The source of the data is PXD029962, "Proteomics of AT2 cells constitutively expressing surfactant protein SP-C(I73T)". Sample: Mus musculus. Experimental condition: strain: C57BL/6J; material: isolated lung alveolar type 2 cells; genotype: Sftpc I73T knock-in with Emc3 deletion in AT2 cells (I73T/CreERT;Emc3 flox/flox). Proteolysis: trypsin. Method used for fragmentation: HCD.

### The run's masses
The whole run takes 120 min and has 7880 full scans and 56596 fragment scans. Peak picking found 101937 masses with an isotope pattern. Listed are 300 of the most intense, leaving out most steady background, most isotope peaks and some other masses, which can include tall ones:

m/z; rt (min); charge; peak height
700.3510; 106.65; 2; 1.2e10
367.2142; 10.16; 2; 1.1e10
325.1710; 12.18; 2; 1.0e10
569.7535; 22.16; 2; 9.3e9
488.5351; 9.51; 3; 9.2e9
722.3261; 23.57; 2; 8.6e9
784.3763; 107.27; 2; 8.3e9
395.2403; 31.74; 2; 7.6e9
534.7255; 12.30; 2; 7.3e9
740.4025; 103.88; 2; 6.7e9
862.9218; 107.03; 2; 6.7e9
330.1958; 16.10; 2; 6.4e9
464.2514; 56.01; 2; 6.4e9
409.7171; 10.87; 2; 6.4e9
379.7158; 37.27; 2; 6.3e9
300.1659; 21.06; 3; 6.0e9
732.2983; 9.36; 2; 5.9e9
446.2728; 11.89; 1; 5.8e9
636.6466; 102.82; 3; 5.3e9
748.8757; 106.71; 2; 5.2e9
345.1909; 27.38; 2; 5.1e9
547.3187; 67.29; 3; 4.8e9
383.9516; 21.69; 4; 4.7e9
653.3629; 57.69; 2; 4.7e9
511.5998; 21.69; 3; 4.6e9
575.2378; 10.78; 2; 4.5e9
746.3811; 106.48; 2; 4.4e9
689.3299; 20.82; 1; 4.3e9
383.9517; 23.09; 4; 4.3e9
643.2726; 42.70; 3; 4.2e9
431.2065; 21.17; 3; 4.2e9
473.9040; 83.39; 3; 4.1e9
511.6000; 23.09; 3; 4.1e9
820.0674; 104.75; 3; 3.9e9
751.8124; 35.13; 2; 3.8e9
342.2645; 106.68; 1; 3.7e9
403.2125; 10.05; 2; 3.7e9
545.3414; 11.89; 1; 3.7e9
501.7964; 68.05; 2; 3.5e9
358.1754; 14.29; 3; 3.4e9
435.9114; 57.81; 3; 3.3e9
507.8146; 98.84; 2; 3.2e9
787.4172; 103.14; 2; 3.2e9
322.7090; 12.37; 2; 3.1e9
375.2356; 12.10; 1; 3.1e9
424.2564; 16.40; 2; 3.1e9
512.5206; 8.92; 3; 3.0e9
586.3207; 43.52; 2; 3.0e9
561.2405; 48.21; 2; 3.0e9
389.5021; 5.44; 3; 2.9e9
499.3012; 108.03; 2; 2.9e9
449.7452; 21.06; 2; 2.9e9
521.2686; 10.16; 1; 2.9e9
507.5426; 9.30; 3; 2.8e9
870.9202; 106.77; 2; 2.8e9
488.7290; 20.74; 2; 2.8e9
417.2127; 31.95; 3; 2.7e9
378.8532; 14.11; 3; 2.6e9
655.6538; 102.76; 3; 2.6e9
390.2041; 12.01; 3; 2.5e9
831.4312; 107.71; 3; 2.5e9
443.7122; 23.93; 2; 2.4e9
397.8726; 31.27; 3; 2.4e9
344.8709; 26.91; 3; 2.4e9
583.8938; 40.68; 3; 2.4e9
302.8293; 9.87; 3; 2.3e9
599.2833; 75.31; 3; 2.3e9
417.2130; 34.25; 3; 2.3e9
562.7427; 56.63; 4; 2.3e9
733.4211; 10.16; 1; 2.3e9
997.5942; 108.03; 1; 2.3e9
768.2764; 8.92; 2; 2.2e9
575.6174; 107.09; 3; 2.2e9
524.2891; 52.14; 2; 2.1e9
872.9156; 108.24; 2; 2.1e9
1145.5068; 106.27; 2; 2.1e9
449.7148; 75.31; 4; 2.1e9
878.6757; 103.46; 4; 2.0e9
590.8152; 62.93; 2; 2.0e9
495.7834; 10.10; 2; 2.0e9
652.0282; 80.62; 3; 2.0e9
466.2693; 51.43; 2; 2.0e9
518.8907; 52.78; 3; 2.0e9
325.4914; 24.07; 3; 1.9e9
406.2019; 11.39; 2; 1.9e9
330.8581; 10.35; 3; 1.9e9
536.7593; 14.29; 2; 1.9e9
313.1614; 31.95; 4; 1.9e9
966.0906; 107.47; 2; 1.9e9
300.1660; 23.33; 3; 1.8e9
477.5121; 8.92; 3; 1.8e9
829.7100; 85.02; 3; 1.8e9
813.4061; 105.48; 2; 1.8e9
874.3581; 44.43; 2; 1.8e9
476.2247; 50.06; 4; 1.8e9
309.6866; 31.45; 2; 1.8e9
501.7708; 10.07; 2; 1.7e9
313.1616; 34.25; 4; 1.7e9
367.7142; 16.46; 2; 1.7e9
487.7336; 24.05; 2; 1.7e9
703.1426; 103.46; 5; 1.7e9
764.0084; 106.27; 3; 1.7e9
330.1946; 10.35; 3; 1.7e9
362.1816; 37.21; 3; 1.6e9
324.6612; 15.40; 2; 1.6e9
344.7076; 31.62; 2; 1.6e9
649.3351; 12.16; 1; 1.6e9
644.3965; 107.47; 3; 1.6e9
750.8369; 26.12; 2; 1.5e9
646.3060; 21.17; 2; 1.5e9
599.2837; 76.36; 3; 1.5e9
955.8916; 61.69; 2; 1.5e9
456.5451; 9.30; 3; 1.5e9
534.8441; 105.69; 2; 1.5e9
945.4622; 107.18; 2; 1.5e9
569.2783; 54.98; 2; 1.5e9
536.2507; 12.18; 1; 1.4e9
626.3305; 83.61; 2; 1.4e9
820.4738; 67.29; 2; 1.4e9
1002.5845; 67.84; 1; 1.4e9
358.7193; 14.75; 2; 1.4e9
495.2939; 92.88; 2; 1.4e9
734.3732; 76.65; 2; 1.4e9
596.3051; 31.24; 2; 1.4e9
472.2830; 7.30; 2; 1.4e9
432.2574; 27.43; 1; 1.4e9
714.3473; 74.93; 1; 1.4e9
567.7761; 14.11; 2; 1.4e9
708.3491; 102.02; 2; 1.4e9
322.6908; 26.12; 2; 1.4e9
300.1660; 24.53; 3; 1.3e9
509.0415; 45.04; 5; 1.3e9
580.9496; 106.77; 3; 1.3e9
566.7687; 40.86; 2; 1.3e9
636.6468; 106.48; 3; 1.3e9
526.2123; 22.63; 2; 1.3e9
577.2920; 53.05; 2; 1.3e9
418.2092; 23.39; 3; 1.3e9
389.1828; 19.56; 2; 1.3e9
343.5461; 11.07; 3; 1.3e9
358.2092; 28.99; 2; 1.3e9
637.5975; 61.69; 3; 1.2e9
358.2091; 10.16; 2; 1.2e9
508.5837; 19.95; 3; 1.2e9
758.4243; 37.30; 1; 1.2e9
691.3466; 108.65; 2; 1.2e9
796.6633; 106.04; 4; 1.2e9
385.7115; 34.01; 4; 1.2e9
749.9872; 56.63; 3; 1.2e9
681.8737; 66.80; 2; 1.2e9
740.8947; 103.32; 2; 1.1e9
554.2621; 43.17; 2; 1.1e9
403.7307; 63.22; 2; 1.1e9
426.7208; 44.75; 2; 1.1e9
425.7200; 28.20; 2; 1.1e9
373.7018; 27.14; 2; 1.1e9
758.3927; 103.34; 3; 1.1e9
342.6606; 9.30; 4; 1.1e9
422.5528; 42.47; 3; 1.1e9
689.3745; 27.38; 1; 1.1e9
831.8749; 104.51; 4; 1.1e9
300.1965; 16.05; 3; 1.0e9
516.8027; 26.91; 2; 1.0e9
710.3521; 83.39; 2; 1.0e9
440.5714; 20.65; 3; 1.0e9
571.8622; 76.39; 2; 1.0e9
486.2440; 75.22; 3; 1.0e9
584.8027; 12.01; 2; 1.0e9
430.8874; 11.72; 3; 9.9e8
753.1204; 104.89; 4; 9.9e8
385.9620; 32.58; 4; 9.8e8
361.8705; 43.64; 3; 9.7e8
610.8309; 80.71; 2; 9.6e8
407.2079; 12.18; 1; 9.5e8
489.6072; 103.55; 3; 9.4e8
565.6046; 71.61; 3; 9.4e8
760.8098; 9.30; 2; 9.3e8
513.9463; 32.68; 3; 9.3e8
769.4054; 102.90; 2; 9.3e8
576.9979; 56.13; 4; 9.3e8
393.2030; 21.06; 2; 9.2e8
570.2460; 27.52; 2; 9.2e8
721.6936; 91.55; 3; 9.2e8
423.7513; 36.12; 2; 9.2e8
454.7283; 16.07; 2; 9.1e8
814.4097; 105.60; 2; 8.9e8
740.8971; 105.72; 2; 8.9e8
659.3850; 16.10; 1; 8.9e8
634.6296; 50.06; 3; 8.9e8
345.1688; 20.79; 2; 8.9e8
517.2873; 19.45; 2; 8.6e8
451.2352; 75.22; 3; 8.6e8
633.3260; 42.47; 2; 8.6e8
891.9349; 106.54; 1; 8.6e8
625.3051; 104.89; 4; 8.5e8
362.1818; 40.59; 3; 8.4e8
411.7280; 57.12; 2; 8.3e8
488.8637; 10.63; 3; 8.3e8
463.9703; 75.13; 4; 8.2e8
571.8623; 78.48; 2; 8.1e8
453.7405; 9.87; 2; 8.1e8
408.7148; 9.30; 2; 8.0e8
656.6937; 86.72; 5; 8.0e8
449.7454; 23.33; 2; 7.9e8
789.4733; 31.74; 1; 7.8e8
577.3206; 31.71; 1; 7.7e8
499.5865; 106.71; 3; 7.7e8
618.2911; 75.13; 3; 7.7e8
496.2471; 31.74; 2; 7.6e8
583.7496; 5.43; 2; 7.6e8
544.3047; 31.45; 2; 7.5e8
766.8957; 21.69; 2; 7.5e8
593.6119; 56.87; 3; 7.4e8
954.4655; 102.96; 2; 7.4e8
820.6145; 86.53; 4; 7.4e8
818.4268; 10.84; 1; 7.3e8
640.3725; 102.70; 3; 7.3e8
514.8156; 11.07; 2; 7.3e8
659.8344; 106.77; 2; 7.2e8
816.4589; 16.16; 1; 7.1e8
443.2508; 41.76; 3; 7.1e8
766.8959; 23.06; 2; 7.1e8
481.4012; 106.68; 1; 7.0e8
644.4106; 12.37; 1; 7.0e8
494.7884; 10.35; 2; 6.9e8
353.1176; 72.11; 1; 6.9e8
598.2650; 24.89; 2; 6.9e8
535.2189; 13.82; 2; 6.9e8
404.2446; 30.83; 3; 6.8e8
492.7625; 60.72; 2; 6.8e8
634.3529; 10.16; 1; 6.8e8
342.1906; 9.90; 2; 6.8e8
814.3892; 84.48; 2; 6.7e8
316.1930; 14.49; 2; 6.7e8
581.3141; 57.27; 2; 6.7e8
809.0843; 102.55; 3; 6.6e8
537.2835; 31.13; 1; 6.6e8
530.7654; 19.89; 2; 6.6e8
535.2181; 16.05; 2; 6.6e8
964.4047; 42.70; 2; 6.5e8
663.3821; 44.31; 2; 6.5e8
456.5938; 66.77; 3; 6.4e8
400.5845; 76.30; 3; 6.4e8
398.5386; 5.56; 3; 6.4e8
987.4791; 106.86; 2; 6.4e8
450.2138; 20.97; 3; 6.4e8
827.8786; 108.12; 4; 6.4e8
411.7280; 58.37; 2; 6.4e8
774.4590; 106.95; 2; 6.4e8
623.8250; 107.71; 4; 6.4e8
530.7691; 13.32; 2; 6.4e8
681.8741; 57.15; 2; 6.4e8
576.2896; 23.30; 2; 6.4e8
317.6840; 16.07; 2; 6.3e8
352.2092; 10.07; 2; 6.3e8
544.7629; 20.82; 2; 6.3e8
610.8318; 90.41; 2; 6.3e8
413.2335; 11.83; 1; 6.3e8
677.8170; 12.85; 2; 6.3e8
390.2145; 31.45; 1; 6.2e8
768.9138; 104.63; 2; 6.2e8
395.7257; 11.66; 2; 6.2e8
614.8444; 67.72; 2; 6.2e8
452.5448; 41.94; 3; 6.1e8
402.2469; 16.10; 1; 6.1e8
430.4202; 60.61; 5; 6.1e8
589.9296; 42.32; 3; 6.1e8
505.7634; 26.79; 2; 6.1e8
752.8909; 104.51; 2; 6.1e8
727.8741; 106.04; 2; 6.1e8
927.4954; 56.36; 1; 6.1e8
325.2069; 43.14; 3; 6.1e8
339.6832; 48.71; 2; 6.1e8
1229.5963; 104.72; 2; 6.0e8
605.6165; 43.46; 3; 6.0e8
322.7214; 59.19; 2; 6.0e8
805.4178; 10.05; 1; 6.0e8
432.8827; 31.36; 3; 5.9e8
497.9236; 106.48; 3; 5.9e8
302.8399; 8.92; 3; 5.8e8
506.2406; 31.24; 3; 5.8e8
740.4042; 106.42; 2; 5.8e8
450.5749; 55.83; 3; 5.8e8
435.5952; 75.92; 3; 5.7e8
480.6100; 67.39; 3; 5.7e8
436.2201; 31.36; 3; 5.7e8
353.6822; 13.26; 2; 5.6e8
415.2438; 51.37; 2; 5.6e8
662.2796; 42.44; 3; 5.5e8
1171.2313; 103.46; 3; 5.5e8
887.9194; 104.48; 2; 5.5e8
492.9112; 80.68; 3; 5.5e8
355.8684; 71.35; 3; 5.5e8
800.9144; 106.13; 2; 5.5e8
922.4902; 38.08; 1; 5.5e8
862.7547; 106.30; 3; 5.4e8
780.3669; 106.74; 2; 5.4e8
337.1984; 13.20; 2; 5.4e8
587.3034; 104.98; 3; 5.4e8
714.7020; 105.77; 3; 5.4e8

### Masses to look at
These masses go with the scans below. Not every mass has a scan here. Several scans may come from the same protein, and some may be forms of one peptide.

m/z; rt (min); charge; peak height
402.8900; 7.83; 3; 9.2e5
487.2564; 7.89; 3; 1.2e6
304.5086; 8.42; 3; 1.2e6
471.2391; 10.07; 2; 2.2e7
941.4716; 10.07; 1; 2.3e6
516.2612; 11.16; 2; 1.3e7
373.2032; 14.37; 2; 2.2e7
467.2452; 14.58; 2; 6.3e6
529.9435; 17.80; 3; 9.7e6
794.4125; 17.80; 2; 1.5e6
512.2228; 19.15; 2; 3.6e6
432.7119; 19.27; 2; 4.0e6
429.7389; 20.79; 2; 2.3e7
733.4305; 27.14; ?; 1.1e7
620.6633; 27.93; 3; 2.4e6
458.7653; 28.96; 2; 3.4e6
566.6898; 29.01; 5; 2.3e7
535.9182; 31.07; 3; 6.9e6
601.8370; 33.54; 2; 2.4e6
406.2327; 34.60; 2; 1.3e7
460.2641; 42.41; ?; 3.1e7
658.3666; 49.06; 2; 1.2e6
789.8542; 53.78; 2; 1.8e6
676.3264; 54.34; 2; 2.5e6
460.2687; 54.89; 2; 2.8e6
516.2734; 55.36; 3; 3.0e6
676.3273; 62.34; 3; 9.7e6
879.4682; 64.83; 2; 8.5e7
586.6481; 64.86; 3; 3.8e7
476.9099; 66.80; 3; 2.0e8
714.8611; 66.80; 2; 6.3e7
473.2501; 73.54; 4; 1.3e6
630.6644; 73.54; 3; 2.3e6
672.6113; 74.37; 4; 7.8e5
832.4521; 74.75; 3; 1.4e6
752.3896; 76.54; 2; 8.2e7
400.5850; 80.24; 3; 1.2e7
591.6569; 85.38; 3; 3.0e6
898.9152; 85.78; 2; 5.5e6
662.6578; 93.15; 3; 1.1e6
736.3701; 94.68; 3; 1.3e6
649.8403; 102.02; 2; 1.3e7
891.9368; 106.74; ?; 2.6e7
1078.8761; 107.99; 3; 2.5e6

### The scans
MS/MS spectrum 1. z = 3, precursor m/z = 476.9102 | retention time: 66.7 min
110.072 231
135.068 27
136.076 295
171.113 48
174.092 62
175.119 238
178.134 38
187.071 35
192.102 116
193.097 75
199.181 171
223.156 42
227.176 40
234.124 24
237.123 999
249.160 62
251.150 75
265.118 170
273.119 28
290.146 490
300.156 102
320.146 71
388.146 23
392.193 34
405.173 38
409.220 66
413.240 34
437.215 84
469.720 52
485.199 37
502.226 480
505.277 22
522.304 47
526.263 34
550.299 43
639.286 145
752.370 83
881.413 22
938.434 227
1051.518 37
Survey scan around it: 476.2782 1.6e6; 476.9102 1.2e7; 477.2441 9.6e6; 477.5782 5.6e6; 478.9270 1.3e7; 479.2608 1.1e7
Leading candidate: TYIIGELHPDDR
Estimated probability: 0.99
Alternative assignments: nothing close
Protein: Cytochrome b5 (Cyb5a, P56395)
Marked peaks:
175.119,y1+
290.146,y2+
405.173,y3+
502.226,y4+
639.286,y5+
320.146,y5++
752.370,y6+
881.413,y7+
938.434,y8+
469.720,y8++
1051.518,y9+
526.263,y9++
265.118,b2+
273.119,y2-NH3+
388.146,y3-NH3+
485.199,y4-NH3+
237.123,a2+
171.113,IG internal
187.071,GE internal
199.181,II-CO internal
223.156,LH-CO internal
227.176,II internal
251.150,LH internal
300.156,IGE internal
413.240,IIGE internal
437.215,GELH internal
110.072,imm H
136.076,imm Y

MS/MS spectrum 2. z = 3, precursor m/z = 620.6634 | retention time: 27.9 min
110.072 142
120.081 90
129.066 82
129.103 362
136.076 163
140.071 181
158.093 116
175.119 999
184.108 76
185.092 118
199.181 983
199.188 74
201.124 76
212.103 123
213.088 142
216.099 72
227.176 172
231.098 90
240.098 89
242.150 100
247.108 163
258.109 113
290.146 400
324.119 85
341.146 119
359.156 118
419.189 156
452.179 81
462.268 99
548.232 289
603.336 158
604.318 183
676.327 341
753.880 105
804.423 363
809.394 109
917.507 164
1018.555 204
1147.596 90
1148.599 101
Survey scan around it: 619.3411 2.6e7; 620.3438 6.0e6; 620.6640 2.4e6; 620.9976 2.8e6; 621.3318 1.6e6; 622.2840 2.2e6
Leading candidate: LIQTEQETLKKEEDR
Estimated probability: 0.99
Alternative assignments: nothing close
Protein: Ciliary rootlet coiled-coil protein 2 (Crocc2, F6XLV1)
Marked peaks:
175.119,y1+
290.146,y2+
419.189,y3+
548.232,y4+
676.327,y5+
804.423,y6+
917.507,y7+
1018.555,y8+
1147.596,y9+
227.176,b2+
158.093,y1-NH3+
199.181,a2+
213.088,TE-H2O internal
231.098,TE internal
240.098,EQ-H2O internal
242.150,IQ internal
258.109,EQ internal
341.146,QTE-H2O internal
359.156,QTE internal
1148.599,y9+ isotope

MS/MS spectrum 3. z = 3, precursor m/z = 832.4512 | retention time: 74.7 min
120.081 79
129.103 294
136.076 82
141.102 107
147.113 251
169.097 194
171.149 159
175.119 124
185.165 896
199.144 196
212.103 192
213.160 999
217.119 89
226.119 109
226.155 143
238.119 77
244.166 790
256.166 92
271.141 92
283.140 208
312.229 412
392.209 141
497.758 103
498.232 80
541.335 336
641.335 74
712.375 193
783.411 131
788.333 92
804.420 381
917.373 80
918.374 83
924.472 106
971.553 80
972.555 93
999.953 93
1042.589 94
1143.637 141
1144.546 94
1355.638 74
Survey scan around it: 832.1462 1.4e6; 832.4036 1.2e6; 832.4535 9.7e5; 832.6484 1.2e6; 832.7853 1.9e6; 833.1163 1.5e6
Leading candidate: VIVVGNPANTNC(+57.02)LTASK(+57.02)SAPSIPK
Estimated probability: 0.35
Alternative assignments: nothing close
Protein: Malate dehydrogenase, cytoplasmic (Mdh1, P14152), if the peptide is right
Marked peaks:
147.113,y1+
244.166,y2+
541.335,y5+
971.553,y9+
1042.589,y10+
1143.637,y11+
213.160,b2+
312.229,b3+
129.103,y1-H2O+
226.155,y2-H2O+
185.165,a2+
141.102,PA-CO internal
169.097,PA internal
171.149,VV-CO internal
199.144,VV internal
212.103,NP internal
256.166,VVG internal
271.141,VGN internal
283.140,NPA internal
498.232,PANTN internal
972.555,y9+ isotope

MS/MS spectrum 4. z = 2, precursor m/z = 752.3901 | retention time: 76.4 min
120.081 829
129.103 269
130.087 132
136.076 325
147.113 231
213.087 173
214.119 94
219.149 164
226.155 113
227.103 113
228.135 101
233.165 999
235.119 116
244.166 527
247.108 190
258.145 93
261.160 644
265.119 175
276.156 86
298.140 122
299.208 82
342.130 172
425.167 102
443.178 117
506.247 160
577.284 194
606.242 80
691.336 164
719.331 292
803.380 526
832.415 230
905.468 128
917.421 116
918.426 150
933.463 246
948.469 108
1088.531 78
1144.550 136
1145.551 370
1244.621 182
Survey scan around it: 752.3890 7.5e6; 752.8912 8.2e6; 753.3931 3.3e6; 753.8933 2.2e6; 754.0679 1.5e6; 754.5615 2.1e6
Leading candidate: IFVGGLNPEATEEK
Estimated probability: 0.99
Alternative assignments: nothing close
Protein: Heterogeneous nuclear ribonucleoprotein A/B (Hnrnpab, Q99020)
Marked peaks:
147.113,y1+
276.156,y2+
506.247,y4+
577.284,y5+
803.380,y7+
917.421,y8+
1144.550,y11+
261.160,b2+
129.103,y1-H2O+
130.087,y1-NH3+
258.145,y2-H2O+
233.165,a2+
214.119,VGG internal
227.103,PE internal
228.135,LN internal
298.140,PEA internal
120.081,imm F

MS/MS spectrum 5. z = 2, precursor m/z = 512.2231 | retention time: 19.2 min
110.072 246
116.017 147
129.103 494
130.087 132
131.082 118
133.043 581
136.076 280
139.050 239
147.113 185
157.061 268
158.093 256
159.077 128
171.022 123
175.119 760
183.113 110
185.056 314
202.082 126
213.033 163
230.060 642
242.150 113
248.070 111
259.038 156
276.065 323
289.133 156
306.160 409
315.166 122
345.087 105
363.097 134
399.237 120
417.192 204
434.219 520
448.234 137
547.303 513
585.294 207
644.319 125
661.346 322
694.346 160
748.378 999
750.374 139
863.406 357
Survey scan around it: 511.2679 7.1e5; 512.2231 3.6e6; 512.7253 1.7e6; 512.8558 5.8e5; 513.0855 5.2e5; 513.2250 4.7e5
Leading candidate: C(+57.02)DSNLQMR
Estimated probability: 0.99
Alternative assignments: nothing close
Protein: Integrin alpha-3 (Itga3, Q62470)
Marked peaks:
175.119,y1+
306.160,y2+
434.219,y3+
547.303,y4+
661.346,y5+
748.378,y6+
863.406,y7+
276.065,b2+
363.097,b3+
158.093,y1-NH3+
289.133,y2-NH3+
417.192,y3-NH3+
644.319,y5-NH3+
345.087,b3-H2O+
133.043,a1+
248.070,a2+
202.082,SN internal
242.150,LQ internal
315.166,SNL internal

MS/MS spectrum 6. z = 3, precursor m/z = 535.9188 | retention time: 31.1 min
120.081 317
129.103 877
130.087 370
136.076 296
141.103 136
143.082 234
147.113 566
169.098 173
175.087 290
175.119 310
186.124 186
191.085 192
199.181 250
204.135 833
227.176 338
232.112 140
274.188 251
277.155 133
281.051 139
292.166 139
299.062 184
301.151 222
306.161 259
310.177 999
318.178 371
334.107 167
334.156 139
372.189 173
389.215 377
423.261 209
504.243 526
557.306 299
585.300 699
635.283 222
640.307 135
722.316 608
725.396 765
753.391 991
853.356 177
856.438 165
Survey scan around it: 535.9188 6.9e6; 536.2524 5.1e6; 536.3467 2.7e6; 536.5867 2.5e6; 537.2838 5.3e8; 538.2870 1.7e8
Leading candidate: LGREEPAMSMDANGK
Estimated probability: 0.99
Alternative assignments: nothing close
Protein: Coatomer subunit beta' (Copb2, O55029)
Marked peaks:
147.113,y1+
204.135,y2+
318.178,y3+
389.215,y4+
504.243,y5+
635.283,y6+
722.316,y7+
853.356,y8+
585.300,b5+
753.391,b7+
129.103,y1-H2O+
130.087,y1-NH3+
186.124,y2-H2O+
301.151,y3-NH3+
372.189,y4-NH3+
557.306,a5+
725.396,a7+
141.103,PA-CO internal
169.098,PA internal
334.107,SMD internal

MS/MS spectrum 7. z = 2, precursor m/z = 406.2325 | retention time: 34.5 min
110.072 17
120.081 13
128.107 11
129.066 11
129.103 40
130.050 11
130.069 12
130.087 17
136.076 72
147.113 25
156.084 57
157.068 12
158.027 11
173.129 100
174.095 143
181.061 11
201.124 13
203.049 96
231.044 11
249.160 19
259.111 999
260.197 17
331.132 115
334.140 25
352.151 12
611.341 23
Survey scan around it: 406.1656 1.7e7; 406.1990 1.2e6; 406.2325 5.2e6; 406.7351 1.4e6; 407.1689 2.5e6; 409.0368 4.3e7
Leading candidate: TVTSYLK
Estimated probability: 0.35
Alternative assignments: nothing close
Protein: Putative helicase MOV-10 (Mov10, P23249), if the peptide is right
Marked peaks:
147.113,y1+
260.197,y2+
611.341,y5+
201.124,b2+
129.103,y1-H2O+
130.087,y1-NH3+
173.129,a2+
136.076,imm Y

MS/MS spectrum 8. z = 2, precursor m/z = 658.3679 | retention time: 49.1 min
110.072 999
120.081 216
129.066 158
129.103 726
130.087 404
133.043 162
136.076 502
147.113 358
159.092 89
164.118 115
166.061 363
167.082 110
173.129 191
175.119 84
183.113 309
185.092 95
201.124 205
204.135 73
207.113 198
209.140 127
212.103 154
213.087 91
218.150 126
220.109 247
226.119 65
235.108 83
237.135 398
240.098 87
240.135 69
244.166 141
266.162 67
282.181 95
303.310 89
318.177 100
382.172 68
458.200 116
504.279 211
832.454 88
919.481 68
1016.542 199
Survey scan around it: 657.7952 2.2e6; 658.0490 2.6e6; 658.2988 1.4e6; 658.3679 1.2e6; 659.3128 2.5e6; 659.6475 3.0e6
Leading candidate: VTVPSNTISVNGK
Estimated probability: 0.99
Alternative assignments: nothing close
Protein: Cordon-bleu protein-like 1 (Cobll1, Q3UMF0)
Marked peaks:
147.113,y1+
204.135,y2+
318.177,y3+
504.279,y5+
832.454,y8+
919.481,y9+
1016.542,y10+
201.124,b2+
129.103,y1-H2O+
130.087,y1-NH3+
183.113,b2-H2O+
282.181,b3-H2O+
173.129,a2+

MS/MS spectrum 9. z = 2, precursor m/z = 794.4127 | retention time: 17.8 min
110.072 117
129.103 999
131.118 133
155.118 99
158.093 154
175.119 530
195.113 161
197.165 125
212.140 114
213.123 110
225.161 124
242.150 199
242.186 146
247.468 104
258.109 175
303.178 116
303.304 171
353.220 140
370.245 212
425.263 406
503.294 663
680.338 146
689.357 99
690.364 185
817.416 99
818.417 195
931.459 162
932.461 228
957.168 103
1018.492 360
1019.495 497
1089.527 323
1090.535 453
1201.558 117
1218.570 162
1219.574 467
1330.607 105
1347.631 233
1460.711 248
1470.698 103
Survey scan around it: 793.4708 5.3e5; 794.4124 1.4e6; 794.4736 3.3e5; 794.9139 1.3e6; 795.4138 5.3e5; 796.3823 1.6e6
Leading candidate: KLQEASNQADSLQR
Estimated probability: 0.99
Alternative assignments: nothing close
Protein: Ciliary rootlet coiled-coil protein 2 (Crocc2, F6XLV1)
Marked peaks:
175.119,y1+
303.178,y2+
503.294,y4+
689.357,y6+
817.416,y7+
931.459,y8+
1018.492,y9+
1089.527,y10+
1218.570,y11+
242.186,b2+
370.245,b3+
158.093,y1-NH3+
225.161,b2-NH3+
353.220,b3-NH3+

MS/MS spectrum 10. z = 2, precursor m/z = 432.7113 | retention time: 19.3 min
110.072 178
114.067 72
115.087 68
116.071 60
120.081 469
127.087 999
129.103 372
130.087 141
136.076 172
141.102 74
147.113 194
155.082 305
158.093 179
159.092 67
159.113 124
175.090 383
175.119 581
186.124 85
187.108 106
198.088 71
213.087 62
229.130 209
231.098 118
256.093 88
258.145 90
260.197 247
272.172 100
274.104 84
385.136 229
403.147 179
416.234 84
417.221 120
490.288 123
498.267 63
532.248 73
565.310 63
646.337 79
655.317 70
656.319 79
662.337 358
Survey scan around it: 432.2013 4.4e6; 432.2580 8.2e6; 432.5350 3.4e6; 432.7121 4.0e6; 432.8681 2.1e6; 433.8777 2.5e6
Leading candidate: AMGDTEIK
Estimated probability: 0.99
Alternative assignments: nothing close
Protein: Coatomer subunit beta' (Copb2, O55029)
Marked peaks:
147.113,y1+
260.197,y2+
490.288,y4+
662.337,y6+
129.103,y1-H2O+
130.087,y1-NH3+
175.090,a2+
256.093,GDT-H2O internal
274.104,GDT internal
403.147,GDTE internal

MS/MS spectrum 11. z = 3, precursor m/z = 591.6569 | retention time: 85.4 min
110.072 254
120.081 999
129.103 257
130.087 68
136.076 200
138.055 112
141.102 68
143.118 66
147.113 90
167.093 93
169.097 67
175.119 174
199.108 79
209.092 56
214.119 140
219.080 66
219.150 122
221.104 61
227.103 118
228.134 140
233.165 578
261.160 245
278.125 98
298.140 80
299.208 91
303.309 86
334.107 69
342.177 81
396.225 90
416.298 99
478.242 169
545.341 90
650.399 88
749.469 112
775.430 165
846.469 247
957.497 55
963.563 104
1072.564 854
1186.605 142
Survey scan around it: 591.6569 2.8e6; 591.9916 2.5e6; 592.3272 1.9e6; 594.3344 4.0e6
Compared with scan 4, this peptide measures about 269.18 Da heavier. The peaks in common include scan 4's b2+. Shifted by that mass: that scan's y1+ to 416.298 (y3+ here), y2+ to 545.341 (y4+ here), y4+ to 775.430 (y6+ here), y5+ to 846.469 (y7+ here), y7+ to 1072.564 (y9+ here).
Leading candidate: IFVGGLNPEATEEKIR
Estimated probability: 0.99
Alternative assignments: nothing close
Protein: Heterogeneous nuclear ribonucleoprotein A/B (Hnrnpab, Q99020)
Marked peaks:
175.119,y1+
416.298,y3+
545.341,y4+
775.430,y6+
846.469,y7+
1072.564,y9+
1186.605,y10+
261.160,b2+
957.497,y8-H2O+
233.165,a2+
199.108,PE-CO internal
209.092,PE-H2O internal
214.119,VGG internal
227.103,PE internal
228.134,LN internal
298.140,PEA internal
342.177,GGLN internal
120.081,imm F

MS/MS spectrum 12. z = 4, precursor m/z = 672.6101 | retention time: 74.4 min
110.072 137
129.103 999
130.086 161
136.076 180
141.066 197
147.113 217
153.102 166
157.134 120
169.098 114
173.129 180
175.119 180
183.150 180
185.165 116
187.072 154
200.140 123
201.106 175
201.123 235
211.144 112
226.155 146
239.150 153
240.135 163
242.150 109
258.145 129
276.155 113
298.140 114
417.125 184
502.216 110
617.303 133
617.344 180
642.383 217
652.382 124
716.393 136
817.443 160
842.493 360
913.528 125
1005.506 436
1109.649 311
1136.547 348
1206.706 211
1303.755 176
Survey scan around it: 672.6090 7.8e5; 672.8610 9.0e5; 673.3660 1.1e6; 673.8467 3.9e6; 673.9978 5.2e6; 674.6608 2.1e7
Leading candidate: ADDDIIQKPAETSPPPVAPKPMTLR
Estimated probability: 0.90
Alternative assignments: nothing close
Protein: Cordon-bleu protein-like 1 (Cobll1, Q3UMF0)
Marked peaks:
175.119,y1+
617.344,y5+
842.493,y7+
913.528,y8+
1109.649,y10+
1206.706,y11+
1303.755,y12+
652.382,y12++
187.072,b2+
417.125,b4+
298.140,PAE internal

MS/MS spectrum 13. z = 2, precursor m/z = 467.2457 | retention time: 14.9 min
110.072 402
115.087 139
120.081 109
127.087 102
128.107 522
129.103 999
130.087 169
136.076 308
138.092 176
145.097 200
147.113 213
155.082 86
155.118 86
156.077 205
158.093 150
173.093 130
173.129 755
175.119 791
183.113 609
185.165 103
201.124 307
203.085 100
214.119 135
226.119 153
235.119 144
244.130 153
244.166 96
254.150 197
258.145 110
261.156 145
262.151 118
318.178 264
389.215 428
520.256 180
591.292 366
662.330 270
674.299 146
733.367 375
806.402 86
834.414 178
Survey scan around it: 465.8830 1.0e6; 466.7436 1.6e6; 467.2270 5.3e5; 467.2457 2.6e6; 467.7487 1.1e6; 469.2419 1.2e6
Leading candidate: VTAAAMAGNK
Estimated probability: 0.99
Alternative assignments: nothing close
Protein: Nucleoprotein TPR (Tpr, F6ZDS4)
Marked peaks:
147.113,y1+
261.156,y2+
318.178,y3+
389.215,y4+
520.256,y5+
591.292,y6+
662.330,y7+
733.367,y8+
834.414,y9+
201.124,b2+
129.103,y1-H2O+
130.087,y1-NH3+
244.130,y2-NH3+
183.113,b2-H2O+
254.150,b3-H2O+
173.129,a2+
244.166,a3+
145.097,TA-CO internal
155.082,TA-H2O internal
173.093,TA internal
203.085,AM internal
214.119,AAA internal

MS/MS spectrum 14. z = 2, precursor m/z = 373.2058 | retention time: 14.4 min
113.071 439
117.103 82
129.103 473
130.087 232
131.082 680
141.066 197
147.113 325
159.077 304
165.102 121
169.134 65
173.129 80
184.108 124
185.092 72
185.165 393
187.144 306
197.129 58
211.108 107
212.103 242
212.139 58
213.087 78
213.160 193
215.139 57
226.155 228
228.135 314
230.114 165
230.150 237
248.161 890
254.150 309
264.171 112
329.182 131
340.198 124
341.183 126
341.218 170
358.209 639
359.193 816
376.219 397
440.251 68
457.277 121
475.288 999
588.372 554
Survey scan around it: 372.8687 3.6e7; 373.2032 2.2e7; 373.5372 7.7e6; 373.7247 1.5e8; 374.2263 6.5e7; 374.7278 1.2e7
Leading candidate: KGPMAGGK
Estimated probability: 0.35
Alternative assignments: nothing close
Protein: Poly [ADP-ribose] polymerase 2 (Parp2, O88554), if the peptide is right
Marked peaks:
147.113,y1+
129.103,y1-H2O+
130.087,y1-NH3+

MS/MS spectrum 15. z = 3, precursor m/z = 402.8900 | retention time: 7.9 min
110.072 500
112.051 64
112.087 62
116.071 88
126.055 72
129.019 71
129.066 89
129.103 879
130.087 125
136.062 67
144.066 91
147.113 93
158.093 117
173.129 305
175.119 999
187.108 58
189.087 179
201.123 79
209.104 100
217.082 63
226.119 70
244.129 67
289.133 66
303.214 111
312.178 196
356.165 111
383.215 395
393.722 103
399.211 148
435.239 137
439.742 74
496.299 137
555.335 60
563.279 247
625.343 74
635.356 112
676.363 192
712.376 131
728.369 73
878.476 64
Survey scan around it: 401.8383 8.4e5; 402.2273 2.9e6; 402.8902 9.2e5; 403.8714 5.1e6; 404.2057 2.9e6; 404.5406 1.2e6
Leading candidate: GATVDKTVC(+57.02)KK
Estimated probability: 0.90
Alternative assignments: nothing close
Protein: Pre-mRNA-processing-splicing factor 8 (Prpf8, Q99PV0)
Marked peaks:
147.113,y1+
435.239,y3+
635.356,y5+
878.476,y7+
439.742,y7++
129.066,b2+
129.103,y1-H2O+
130.087,y1-NH3+

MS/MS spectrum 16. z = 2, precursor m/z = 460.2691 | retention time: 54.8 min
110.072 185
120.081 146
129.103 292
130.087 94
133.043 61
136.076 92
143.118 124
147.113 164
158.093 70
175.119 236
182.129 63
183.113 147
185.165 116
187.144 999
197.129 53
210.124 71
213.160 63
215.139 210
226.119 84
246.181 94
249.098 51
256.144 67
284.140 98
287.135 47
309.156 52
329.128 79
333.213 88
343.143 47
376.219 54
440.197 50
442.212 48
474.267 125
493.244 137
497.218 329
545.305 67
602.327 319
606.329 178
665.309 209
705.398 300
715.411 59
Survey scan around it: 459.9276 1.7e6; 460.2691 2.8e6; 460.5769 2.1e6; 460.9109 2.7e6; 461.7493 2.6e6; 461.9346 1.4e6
Leading candidate: TLVLC(+57.02)SVK
Estimated probability: 0.99
Alternative assignments: nothing close
Protein: Methyltransferase like 7A1 (Tmt1a, Q8C6B0)
Marked peaks:
147.113,y1+
246.181,y2+
333.213,y3+
493.244,y4+
606.329,y5+
705.398,y6+
215.139,b2+
129.103,y1-H2O+
130.087,y1-NH3+
197.129,b2-H2O+
187.144,a2+
185.165,LV-CO internal
213.160,LV internal
133.043,imm C(cam)

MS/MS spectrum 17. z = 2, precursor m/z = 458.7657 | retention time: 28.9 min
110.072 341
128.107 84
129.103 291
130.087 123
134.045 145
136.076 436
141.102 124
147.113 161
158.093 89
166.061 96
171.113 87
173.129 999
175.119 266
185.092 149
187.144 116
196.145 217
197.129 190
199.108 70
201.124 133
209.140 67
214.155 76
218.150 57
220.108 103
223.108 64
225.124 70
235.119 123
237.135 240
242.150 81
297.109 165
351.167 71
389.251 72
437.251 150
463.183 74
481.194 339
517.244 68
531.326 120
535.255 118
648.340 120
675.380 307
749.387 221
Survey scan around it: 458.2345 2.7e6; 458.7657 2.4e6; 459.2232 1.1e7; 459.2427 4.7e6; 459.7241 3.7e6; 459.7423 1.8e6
Leading candidate: QLGSAALTR
Estimated probability: 0.95
Alternative assignments: nothing close
Protein: ADP-ribosylation factor GTPase-activating protein 2 (Arfgap2, Q99K28)
Marked peaks:
175.119,y1+
389.251,y3+
531.326,y5+
675.380,y7+
242.150,b2+
158.093,y1-NH3+
225.124,b2-NH3+
214.155,a2+

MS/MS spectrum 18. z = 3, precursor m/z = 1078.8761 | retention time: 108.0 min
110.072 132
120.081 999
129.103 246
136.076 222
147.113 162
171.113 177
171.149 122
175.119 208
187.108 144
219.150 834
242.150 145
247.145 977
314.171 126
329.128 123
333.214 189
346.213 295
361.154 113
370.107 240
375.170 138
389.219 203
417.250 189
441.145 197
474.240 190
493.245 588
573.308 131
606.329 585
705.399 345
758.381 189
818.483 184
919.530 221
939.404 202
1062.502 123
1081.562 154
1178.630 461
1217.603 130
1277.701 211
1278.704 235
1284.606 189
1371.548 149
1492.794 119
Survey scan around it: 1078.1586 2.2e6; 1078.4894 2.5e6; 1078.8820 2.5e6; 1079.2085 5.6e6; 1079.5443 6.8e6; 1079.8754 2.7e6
Relative to scan 16, the neutral mass is about 2315.08 Da heavier. The peaks in common include scan 16's y1+, y3+, y4+, y5+ and y6+.
Leading candidate: FVVAAGEDMHQVTDGSVDVVVC(+57.02)TLVLC(+57.02)SVK
Estimated probability: 0.90
Alternative assignments: nothing close
Protein: Methyltransferase like 7A1 (Tmt1a, Q8C6B0)
Marked peaks:
147.113,y1+
333.214,y3+
493.245,y4+
606.329,y5+
705.399,y6+
818.483,y7+
919.530,y8+
1178.630,y10+
1277.701,y11+
247.145,b2+
346.213,b3+
417.250,b4+
1284.606,b12+
129.103,y1-H2O+
219.150,a2+
171.113,VA internal
187.108,SV internal
242.150,VAA internal
314.171,VDV internal
361.154,VC(+57.02)T internal
375.170,C(+57.02)TL internal
474.240,VC(+57.02)TL internal
110.072,imm H
120.081,imm F
1278.704,y11+ isotope

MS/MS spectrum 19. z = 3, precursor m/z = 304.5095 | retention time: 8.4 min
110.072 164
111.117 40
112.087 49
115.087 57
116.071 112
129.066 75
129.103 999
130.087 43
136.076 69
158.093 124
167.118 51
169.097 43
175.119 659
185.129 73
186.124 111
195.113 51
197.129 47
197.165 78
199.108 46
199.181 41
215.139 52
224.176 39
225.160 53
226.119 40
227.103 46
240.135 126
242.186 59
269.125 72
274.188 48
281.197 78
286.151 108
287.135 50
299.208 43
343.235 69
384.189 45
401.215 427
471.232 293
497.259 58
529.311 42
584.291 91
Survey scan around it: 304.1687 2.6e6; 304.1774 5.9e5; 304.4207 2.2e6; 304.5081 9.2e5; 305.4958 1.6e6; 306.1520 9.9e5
Leading candidate: IITSGHQR
Estimated probability: 0.70
Alternative assignments: nothing close
Protein: Protein HID1 (Hid1, Q8R1F6), if the peptide is right
Marked peaks:
175.119,y1+
497.259,y4+
584.291,y5+
158.093,y1-NH3+
286.151,y2-NH3+
199.181,a2+
110.072,imm H
112.087,imm R-NH3

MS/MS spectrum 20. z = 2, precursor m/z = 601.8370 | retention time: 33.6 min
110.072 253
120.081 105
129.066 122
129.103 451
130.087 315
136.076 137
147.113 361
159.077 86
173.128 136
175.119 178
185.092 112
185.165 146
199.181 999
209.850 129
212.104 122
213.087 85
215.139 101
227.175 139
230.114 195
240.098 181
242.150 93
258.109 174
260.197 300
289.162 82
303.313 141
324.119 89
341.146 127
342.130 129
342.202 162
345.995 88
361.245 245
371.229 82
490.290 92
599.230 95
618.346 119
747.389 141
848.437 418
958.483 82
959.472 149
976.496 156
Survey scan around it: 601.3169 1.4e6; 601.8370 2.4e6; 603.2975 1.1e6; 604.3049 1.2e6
Relative to scan 2, the neutral mass is about 657.31 Da lighter. Shared peaks include scan 2's b2+. Moved by the same mass: that scan's y6+ to 147.113 (y1+ here), y7+ to 260.197 (y2+ here), y8+ to 361.245 (y3+ here), y9+ to 490.290 (y4+ here).
Leading candidate: LIQTEQETLK
Estimated probability: 0.99
Alternative assignments: nothing close
Protein: Ciliary rootlet coiled-coil protein 2 (Crocc2, F6XLV1)
Marked peaks:
147.113,y1+
260.197,y2+
361.245,y3+
490.290,y4+
618.346,y5+
747.389,y6+
848.437,y7+
976.496,y8+
227.175,b2+
129.103,y1-H2O+
130.087,y1-NH3+
958.483,y8-H2O+
959.472,y8-NH3+
199.181,a2+
212.104,QT-H2O internal
215.139,TL internal
230.114,QT internal
240.098,EQ-H2O internal
242.150,IQ internal
258.109,EQ internal

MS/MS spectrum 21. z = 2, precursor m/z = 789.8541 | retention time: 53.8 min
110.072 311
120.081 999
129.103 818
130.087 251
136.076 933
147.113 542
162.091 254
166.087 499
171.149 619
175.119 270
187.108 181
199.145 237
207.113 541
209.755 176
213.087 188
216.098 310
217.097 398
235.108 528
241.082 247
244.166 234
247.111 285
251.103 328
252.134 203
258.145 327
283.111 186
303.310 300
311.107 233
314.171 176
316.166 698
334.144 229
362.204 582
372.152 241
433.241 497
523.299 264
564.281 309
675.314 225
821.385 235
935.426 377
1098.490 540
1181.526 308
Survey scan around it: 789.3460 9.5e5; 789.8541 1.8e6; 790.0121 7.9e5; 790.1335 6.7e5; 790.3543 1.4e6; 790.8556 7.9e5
Leading candidate: FSVM(+15.99)YNEQMASQK
Estimated probability: 0.99
Alternative assignments: nothing close
Protein: Methyltransferase like 7A1 (Tmt1a, Q8C6B0)
Marked peaks:
147.113,y1+
362.204,y3+
433.241,y4+
564.281,y5+
821.385,y7+
935.426,y8+
1098.490,y9+
235.108,b2+
129.103,y1-H2O+
130.087,y1-NH3+
258.145,y2-NH3+
675.314,y6-NH3+
1181.526,y10-CH4SO+
217.097,b2-H2O+
316.166,b3-H2O+
207.113,a2+
187.108,SV internal
216.098,SQ internal
247.111,VM(+15.99) internal
283.111,M(+15.99)Y-CO internal
311.107,M(+15.99)Y internal
334.144,SVM(+15.99) internal
372.152,NEQ internal
120.081,imm F
136.076,imm Y

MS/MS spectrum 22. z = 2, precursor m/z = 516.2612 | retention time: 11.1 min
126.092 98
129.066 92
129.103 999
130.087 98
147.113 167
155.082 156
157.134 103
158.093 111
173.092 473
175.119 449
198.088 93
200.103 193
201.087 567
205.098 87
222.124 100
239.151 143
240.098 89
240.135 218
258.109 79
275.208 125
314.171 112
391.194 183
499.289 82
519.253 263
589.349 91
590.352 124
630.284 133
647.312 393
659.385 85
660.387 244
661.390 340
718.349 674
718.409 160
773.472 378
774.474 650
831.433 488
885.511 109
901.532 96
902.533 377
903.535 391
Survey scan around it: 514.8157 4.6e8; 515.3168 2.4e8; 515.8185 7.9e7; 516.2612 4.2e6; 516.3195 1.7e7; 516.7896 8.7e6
Leading candidate: AELAQQSER
Estimated probability: 0.99
Alternative assignments: nothing close
Protein: Ciliary rootlet coiled-coil protein 2 (Crocc2, F6XLV1)
Marked peaks:
175.119,y1+
391.194,y3+
519.253,y4+
647.312,y5+
718.349,y6+
831.433,y7+
201.087,b2+
314.171,b3+
158.093,y1-NH3+
630.284,y5-NH3+
173.092,a2+

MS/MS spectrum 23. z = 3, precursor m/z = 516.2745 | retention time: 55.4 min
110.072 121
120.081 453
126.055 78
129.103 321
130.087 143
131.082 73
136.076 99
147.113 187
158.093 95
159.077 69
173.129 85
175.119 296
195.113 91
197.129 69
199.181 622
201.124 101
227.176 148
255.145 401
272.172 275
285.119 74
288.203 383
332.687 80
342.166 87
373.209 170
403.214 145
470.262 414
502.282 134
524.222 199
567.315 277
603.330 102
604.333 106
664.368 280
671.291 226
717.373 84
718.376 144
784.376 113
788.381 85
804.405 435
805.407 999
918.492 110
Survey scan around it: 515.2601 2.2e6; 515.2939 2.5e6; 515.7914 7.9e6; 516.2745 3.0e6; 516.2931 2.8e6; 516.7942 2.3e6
Leading candidate: HSQNGFIVPPPPEK
Estimated probability: 0.99
Alternative assignments: nothing close
Protein: Sorting nexin-1 (Snx1, Q9WV80)
Marked peaks:
147.113,y1+
373.209,y3+
470.262,y4+
567.315,y5+
664.368,y6+
332.687,y6++
524.222,b5+
671.291,b6+
784.376,b7+
129.103,y1-H2O+
130.087,y1-NH3+
110.072,imm H
120.081,imm F

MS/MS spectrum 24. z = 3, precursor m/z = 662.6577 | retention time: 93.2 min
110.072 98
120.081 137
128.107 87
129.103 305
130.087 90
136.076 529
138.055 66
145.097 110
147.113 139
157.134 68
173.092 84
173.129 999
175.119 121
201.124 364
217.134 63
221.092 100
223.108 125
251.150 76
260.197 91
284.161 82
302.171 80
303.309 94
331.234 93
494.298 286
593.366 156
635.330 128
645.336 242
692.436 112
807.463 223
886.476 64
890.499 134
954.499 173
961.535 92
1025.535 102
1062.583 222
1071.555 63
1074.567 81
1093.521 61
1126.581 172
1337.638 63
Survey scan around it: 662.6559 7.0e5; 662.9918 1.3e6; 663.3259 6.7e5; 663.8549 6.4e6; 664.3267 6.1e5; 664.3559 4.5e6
Leading candidate: YGSDIIPFSKVDEEQMK
Estimated probability: 0.90
Alternative assignments: nothing close
Protein: X-ray repair cross-complementing protein 5 (Xrcc5, P27641)
Marked peaks:
147.113,y1+
1093.521,y9+
1337.638,y11+
221.092,b2+
129.103,y1-H2O+
130.087,y1-NH3+
120.081,imm F
136.076,imm Y

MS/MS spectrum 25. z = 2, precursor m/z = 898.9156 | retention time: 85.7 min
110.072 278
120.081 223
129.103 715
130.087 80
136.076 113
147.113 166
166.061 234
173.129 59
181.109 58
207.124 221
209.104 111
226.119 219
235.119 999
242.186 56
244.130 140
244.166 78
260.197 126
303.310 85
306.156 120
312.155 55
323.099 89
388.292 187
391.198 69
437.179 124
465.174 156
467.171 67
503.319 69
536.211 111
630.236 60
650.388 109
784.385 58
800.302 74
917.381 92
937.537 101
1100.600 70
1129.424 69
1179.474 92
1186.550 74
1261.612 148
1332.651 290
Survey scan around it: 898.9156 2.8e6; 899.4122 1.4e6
Leading candidate: unassigned

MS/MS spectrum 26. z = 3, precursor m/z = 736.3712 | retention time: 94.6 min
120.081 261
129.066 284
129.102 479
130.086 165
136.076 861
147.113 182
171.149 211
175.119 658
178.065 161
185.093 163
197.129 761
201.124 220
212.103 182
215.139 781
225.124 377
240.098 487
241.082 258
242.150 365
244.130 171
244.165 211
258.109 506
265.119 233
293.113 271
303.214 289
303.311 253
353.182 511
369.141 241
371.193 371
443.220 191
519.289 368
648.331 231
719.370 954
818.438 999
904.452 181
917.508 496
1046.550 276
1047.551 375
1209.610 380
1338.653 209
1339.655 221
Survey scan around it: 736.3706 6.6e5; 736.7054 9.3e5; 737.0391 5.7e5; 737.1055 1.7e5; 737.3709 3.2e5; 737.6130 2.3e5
Leading candidate: ELQQELQEYEVVAESEKR
Estimated probability: 0.90
Alternative assignments: EQLQELQEYEVVAESEKR [0.10]
The peaks leave doubt about the order of one residue pair.
Protein: Synapse-associated protein 1 (Syap1, Q9D5V6)
Marked peaks (first sequence):
175.119,y1+
303.214,y2+
519.289,y4+
648.331,y5+
719.370,y6+
818.438,y7+
917.508,y8+
1046.550,y9+
1209.610,y10+
1338.653,y11+
371.193,b3+
225.124,b2-H2O+
353.182,b3-H2O+
215.139,a2+
240.098,QE-H2O internal
242.150,LQ internal
258.109,QE internal
265.119,EY-CO internal
293.113,EY internal
136.076,imm Y
1339.655,y11+ isotope

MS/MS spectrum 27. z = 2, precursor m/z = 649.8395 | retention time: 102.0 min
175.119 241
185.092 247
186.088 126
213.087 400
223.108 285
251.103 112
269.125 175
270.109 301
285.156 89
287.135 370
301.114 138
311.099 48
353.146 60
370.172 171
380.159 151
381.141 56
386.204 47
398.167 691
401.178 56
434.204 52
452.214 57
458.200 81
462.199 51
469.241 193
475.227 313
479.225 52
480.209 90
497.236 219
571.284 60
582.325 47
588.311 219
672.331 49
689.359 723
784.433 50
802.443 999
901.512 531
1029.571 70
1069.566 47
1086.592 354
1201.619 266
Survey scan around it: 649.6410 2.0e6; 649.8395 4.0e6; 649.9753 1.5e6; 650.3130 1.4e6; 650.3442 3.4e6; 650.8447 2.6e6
Leading candidate: PDGQVITIGNER
Estimated probability: 0.99
Alternative assignments: nothing close
Protein: Actin, cytoplasmic 1 (Actb, P60710) (or a close relative)
Marked peaks:
175.119,y1+
475.227,y4+
588.311,y5+
689.359,y6+
802.443,y7+
901.512,y8+
1029.571,y9+
1086.592,y10+
1201.619,y11+
213.087,b2+
270.109,b3+
398.167,b4+
497.236,b5+
287.135,y2-NH3+
401.178,y3-NH3+
458.200,y4-NH3+
571.284,y5-NH3+
672.331,y6-NH3+
784.433,y7-H2O+
1069.566,y10-NH3+
380.159,b4-H2O+
381.141,b4-NH3+
479.225,b5-H2O+
480.209,b5-NH3+
185.092,a2+
370.172,a4+
469.241,a5+
186.088,GQ internal
285.156,GQV internal
301.114,DGQ internal
386.204,TIGN internal

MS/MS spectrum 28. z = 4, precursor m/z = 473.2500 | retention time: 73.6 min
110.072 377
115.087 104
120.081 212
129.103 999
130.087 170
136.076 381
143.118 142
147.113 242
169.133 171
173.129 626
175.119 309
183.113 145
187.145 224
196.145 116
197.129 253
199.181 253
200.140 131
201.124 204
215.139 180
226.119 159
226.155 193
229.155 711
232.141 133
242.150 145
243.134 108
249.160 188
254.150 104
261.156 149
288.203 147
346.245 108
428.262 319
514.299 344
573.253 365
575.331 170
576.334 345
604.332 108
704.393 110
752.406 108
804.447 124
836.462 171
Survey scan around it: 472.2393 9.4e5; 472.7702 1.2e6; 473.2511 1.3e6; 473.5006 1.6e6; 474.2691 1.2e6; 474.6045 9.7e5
Leading candidate: KVDDDLGTIESLEEAKK
Estimated probability: 0.90
Alternative assignments: nothing close
Protein: Myosin-10 (Myh10, Q61879)
Marked peaks:
147.113,y1+
346.245,y3+
604.332,y5+
804.447,y7+
573.253,b5+
129.103,y1-H2O+
130.087,y1-NH3+

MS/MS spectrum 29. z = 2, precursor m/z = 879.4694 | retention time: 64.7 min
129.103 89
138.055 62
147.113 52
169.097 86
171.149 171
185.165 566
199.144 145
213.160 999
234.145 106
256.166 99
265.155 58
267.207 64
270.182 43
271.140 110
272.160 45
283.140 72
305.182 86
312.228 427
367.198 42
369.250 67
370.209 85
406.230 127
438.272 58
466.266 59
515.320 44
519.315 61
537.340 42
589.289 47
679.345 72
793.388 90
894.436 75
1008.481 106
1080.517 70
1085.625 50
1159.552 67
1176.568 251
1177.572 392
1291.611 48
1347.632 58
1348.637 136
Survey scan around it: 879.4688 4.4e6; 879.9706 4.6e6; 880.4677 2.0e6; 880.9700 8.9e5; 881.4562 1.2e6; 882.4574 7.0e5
Leading candidate: VIVVGNPANTNC(+57.02)LTASK
Estimated probability: 0.99
Alternative assignments: nothing close
Protein: Malate dehydrogenase, cytoplasmic (Mdh1, P14152)
Marked peaks:
147.113,y1+
234.145,y2+
305.182,y3+
406.230,y4+
519.315,y5+
679.345,y6+
793.388,y7+
894.436,y8+
1008.481,y9+
1176.568,y11+
1347.632,y13+
213.160,b2+
312.228,b3+
129.103,y1-H2O+
1159.552,y11-NH3+
185.165,a2+
169.097,PA internal
171.149,VV-CO internal
199.144,VV internal
256.166,VVG internal
271.140,VGN internal
283.140,NPA internal
369.250,IVVG internal
370.209,VVGN internal

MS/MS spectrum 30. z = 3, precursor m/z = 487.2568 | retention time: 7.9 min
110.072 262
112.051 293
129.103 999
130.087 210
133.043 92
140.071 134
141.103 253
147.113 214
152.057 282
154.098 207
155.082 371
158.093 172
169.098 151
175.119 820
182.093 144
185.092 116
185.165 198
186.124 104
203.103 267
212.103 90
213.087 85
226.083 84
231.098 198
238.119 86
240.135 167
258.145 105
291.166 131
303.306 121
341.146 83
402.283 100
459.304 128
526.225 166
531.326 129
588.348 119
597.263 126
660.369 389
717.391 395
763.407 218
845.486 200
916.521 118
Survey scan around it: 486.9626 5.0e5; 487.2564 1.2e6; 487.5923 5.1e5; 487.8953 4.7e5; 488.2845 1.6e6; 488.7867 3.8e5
Leading candidate: QATENAK(+57.02)EEVKR
Estimated probability: 0.35
Alternative assignments: QATENAKEEVK(+57.02)R [0.25]; QATENAKE(+57.02)EVKR [0.05]; QATENAKEE(+57.02)VKR [0.05]
The doubt is over which residue is modified.
Protein: Elongation factor 1-gamma (Eef1g, Q9D8N0), if the peptide is right
Marked peaks (first sequence):
175.119,y1+
402.283,y3+
531.326,y4+
660.369,y5+
845.486,y6+
916.521,y7+
158.093,y1-NH3+
182.093,b2-H2O+
526.225,b5-H2O+
597.263,b6-H2O+

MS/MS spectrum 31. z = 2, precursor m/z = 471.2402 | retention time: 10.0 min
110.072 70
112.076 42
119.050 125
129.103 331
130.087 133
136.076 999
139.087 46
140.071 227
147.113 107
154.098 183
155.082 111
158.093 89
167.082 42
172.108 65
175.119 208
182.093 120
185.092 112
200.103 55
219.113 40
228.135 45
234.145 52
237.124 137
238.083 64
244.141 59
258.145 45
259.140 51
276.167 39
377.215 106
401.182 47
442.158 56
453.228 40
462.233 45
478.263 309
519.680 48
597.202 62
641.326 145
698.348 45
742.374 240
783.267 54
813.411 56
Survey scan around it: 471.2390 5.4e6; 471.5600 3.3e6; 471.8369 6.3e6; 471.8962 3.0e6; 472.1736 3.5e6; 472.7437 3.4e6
Leading candidate: QATYTTTR
Estimated probability: 0.99
Alternative assignments: nothing close
Protein: Mitochondrial 2-oxoglutarate/malate carrier protein (Slc25a11, Q9CR62)
Marked peaks:
175.119,y1+
276.167,y2+
377.215,y3+
478.263,y4+
641.326,y5+
742.374,y6+
813.411,y7+
200.103,b2+
158.093,y1-NH3+
259.140,y2-NH3+
182.093,b2-H2O+
172.108,a2+
462.233,precursor-H2O++
136.076,imm Y

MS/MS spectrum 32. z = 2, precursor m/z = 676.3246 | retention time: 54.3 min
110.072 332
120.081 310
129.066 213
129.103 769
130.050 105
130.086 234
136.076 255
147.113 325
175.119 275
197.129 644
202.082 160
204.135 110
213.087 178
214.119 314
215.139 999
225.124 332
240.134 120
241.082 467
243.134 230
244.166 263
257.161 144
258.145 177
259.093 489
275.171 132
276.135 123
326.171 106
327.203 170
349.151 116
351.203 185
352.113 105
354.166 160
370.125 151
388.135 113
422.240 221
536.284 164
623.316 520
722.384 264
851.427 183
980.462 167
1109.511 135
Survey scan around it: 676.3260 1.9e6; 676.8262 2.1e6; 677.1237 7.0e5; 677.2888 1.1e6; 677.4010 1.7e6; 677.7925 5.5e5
Leading candidate: ELEEEVSNFQK
Estimated probability: 0.99
Alternative assignments: nothing close
Protein: Septin-11 (Septin11, Q8C1B7)
Marked peaks:
147.113,y1+
275.171,y2+
422.240,y3+
536.284,y4+
623.316,y5+
722.384,y6+
851.427,y7+
980.462,y8+
1109.511,y9+
243.134,b2+
129.103,y1-H2O+
130.086,y1-NH3+
257.161,y2-H2O+
258.145,y2-NH3+
225.124,b2-H2O+
354.166,b3-H2O+
215.139,a2+
202.082,SN internal
241.082,EE-H2O internal
259.093,EE internal
276.135,FQ internal
349.151,SNF internal
370.125,EEE-H2O internal
388.135,EEE internal
120.081,imm F

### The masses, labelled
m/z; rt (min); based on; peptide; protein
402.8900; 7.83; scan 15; GATVDKTVC(+57.02)KK; Prpf8
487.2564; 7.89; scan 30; QATENAK(+57.02)EEVKR (only a guess); Eef1g, if the peptide is right
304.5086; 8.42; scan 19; IITSGHQR (uncertain); Hid1, if the peptide is right
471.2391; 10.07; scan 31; QATYTTTR; Slc25a11
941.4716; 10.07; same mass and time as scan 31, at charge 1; QATYTTTR; Slc25a11
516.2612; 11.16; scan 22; AELAQQSER; Crocc2
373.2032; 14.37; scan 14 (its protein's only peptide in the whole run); KGPMAGGK (only a guess); Parp2, if the peptide is right (rests on one peptide)
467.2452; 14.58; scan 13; VTAAAMAGNK; Tpr
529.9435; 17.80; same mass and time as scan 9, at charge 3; KLQEASNQADSLQR; Crocc2
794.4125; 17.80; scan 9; KLQEASNQADSLQR; Crocc2
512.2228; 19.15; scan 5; C(+57.02)DSNLQMR; Itga3
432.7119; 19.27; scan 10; AMGDTEIK; Copb2
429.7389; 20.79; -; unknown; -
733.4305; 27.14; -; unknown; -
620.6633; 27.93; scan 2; LIQTEQETLKKEEDR; Crocc2
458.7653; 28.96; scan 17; QLGSAALTR; Arfgap2
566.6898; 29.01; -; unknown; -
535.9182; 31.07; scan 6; LGREEPAMSMDANGK; Copb2
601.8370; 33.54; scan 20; LIQTEQETLK; Crocc2
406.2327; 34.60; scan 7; TVTSYLK (only a guess); Mov10, if the peptide is right
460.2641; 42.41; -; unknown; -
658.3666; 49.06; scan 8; VTVPSNTISVNGK; Cobll1
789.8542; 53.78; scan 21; FSVM(+15.99)YNEQMASQK; Tmt1a
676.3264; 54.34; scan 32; ELEEEVSNFQK; Septin11
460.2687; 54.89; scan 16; TLVLC(+57.02)SVK; Tmt1a
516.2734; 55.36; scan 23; HSQNGFIVPPPPEK; Snx1
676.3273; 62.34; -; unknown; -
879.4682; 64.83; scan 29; VIVVGNPANTNC(+57.02)LTASK; Mdh1
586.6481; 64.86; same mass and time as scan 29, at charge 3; VIVVGNPANTNC(+57.02)LTASK; Mdh1
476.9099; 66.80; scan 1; TYIIGELHPDDR; Cyb5a
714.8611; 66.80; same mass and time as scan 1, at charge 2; TYIIGELHPDDR; Cyb5a
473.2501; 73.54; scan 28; KVDDDLGTIESLEEAKK; Myh10
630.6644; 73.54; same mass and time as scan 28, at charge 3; KVDDDLGTIESLEEAKK; Myh10
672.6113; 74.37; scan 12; ADDDIIQKPAETSPPPVAPKPMTLR; Cobll1
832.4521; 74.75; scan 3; VIVVGNPANTNC(+57.02)LTASK(+57.02)SAPSIPK (only a guess); Mdh1, if the peptide is right
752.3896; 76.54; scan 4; IFVGGLNPEATEEK; Hnrnpab
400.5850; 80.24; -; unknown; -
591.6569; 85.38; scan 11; IFVGGLNPEATEEKIR; Hnrnpab
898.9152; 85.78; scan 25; unknown; -
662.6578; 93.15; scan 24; YGSDIIPFSKVDEEQMK; Xrcc5
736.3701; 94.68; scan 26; ELQQELQEYEVVAESEKR; Syap1
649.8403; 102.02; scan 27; PDGQVITIGNER; Actb (or a close relative)
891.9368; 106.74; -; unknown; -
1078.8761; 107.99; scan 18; FVVAAGEDMHQVTDGSVDVVVC(+57.02)TLVLC(+57.02)SVK; Tmt1a

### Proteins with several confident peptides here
- Scans 2, 9, 20 and 22: 4 peptides of Ciliary rootlet coiled-coil protein 2 (Crocc2, F6XLV1). These scans cover residues 553-561, 1280-1293 and 1570-1584 of its 1638 residues.
- Scans 4 and 11: 2 peptides of Heterogeneous nuclear ribonucleoprotein A/B (Hnrnpab, Q99020). These scans cover residues 161-176 of its 285 residues.
- Scans 6 and 10: 2 peptides of Coatomer subunit beta' (Copb2, O55029). These scans cover residues 299-313 and 329-336 of its 905 residues.
- Scans 8 and 12: 2 peptides of Cordon-bleu protein-like 1 (Cobll1, Q3UMF0). These scans cover residues 1016-1040 and 1246-1258 of its 1273 residues.
- Scans 16, 18 and 21: 3 peptides of Methyltransferase like 7A1 (Tmt1a, Q8C6B0). These scans cover residues 43-55 and 122-151 of its 244 residues.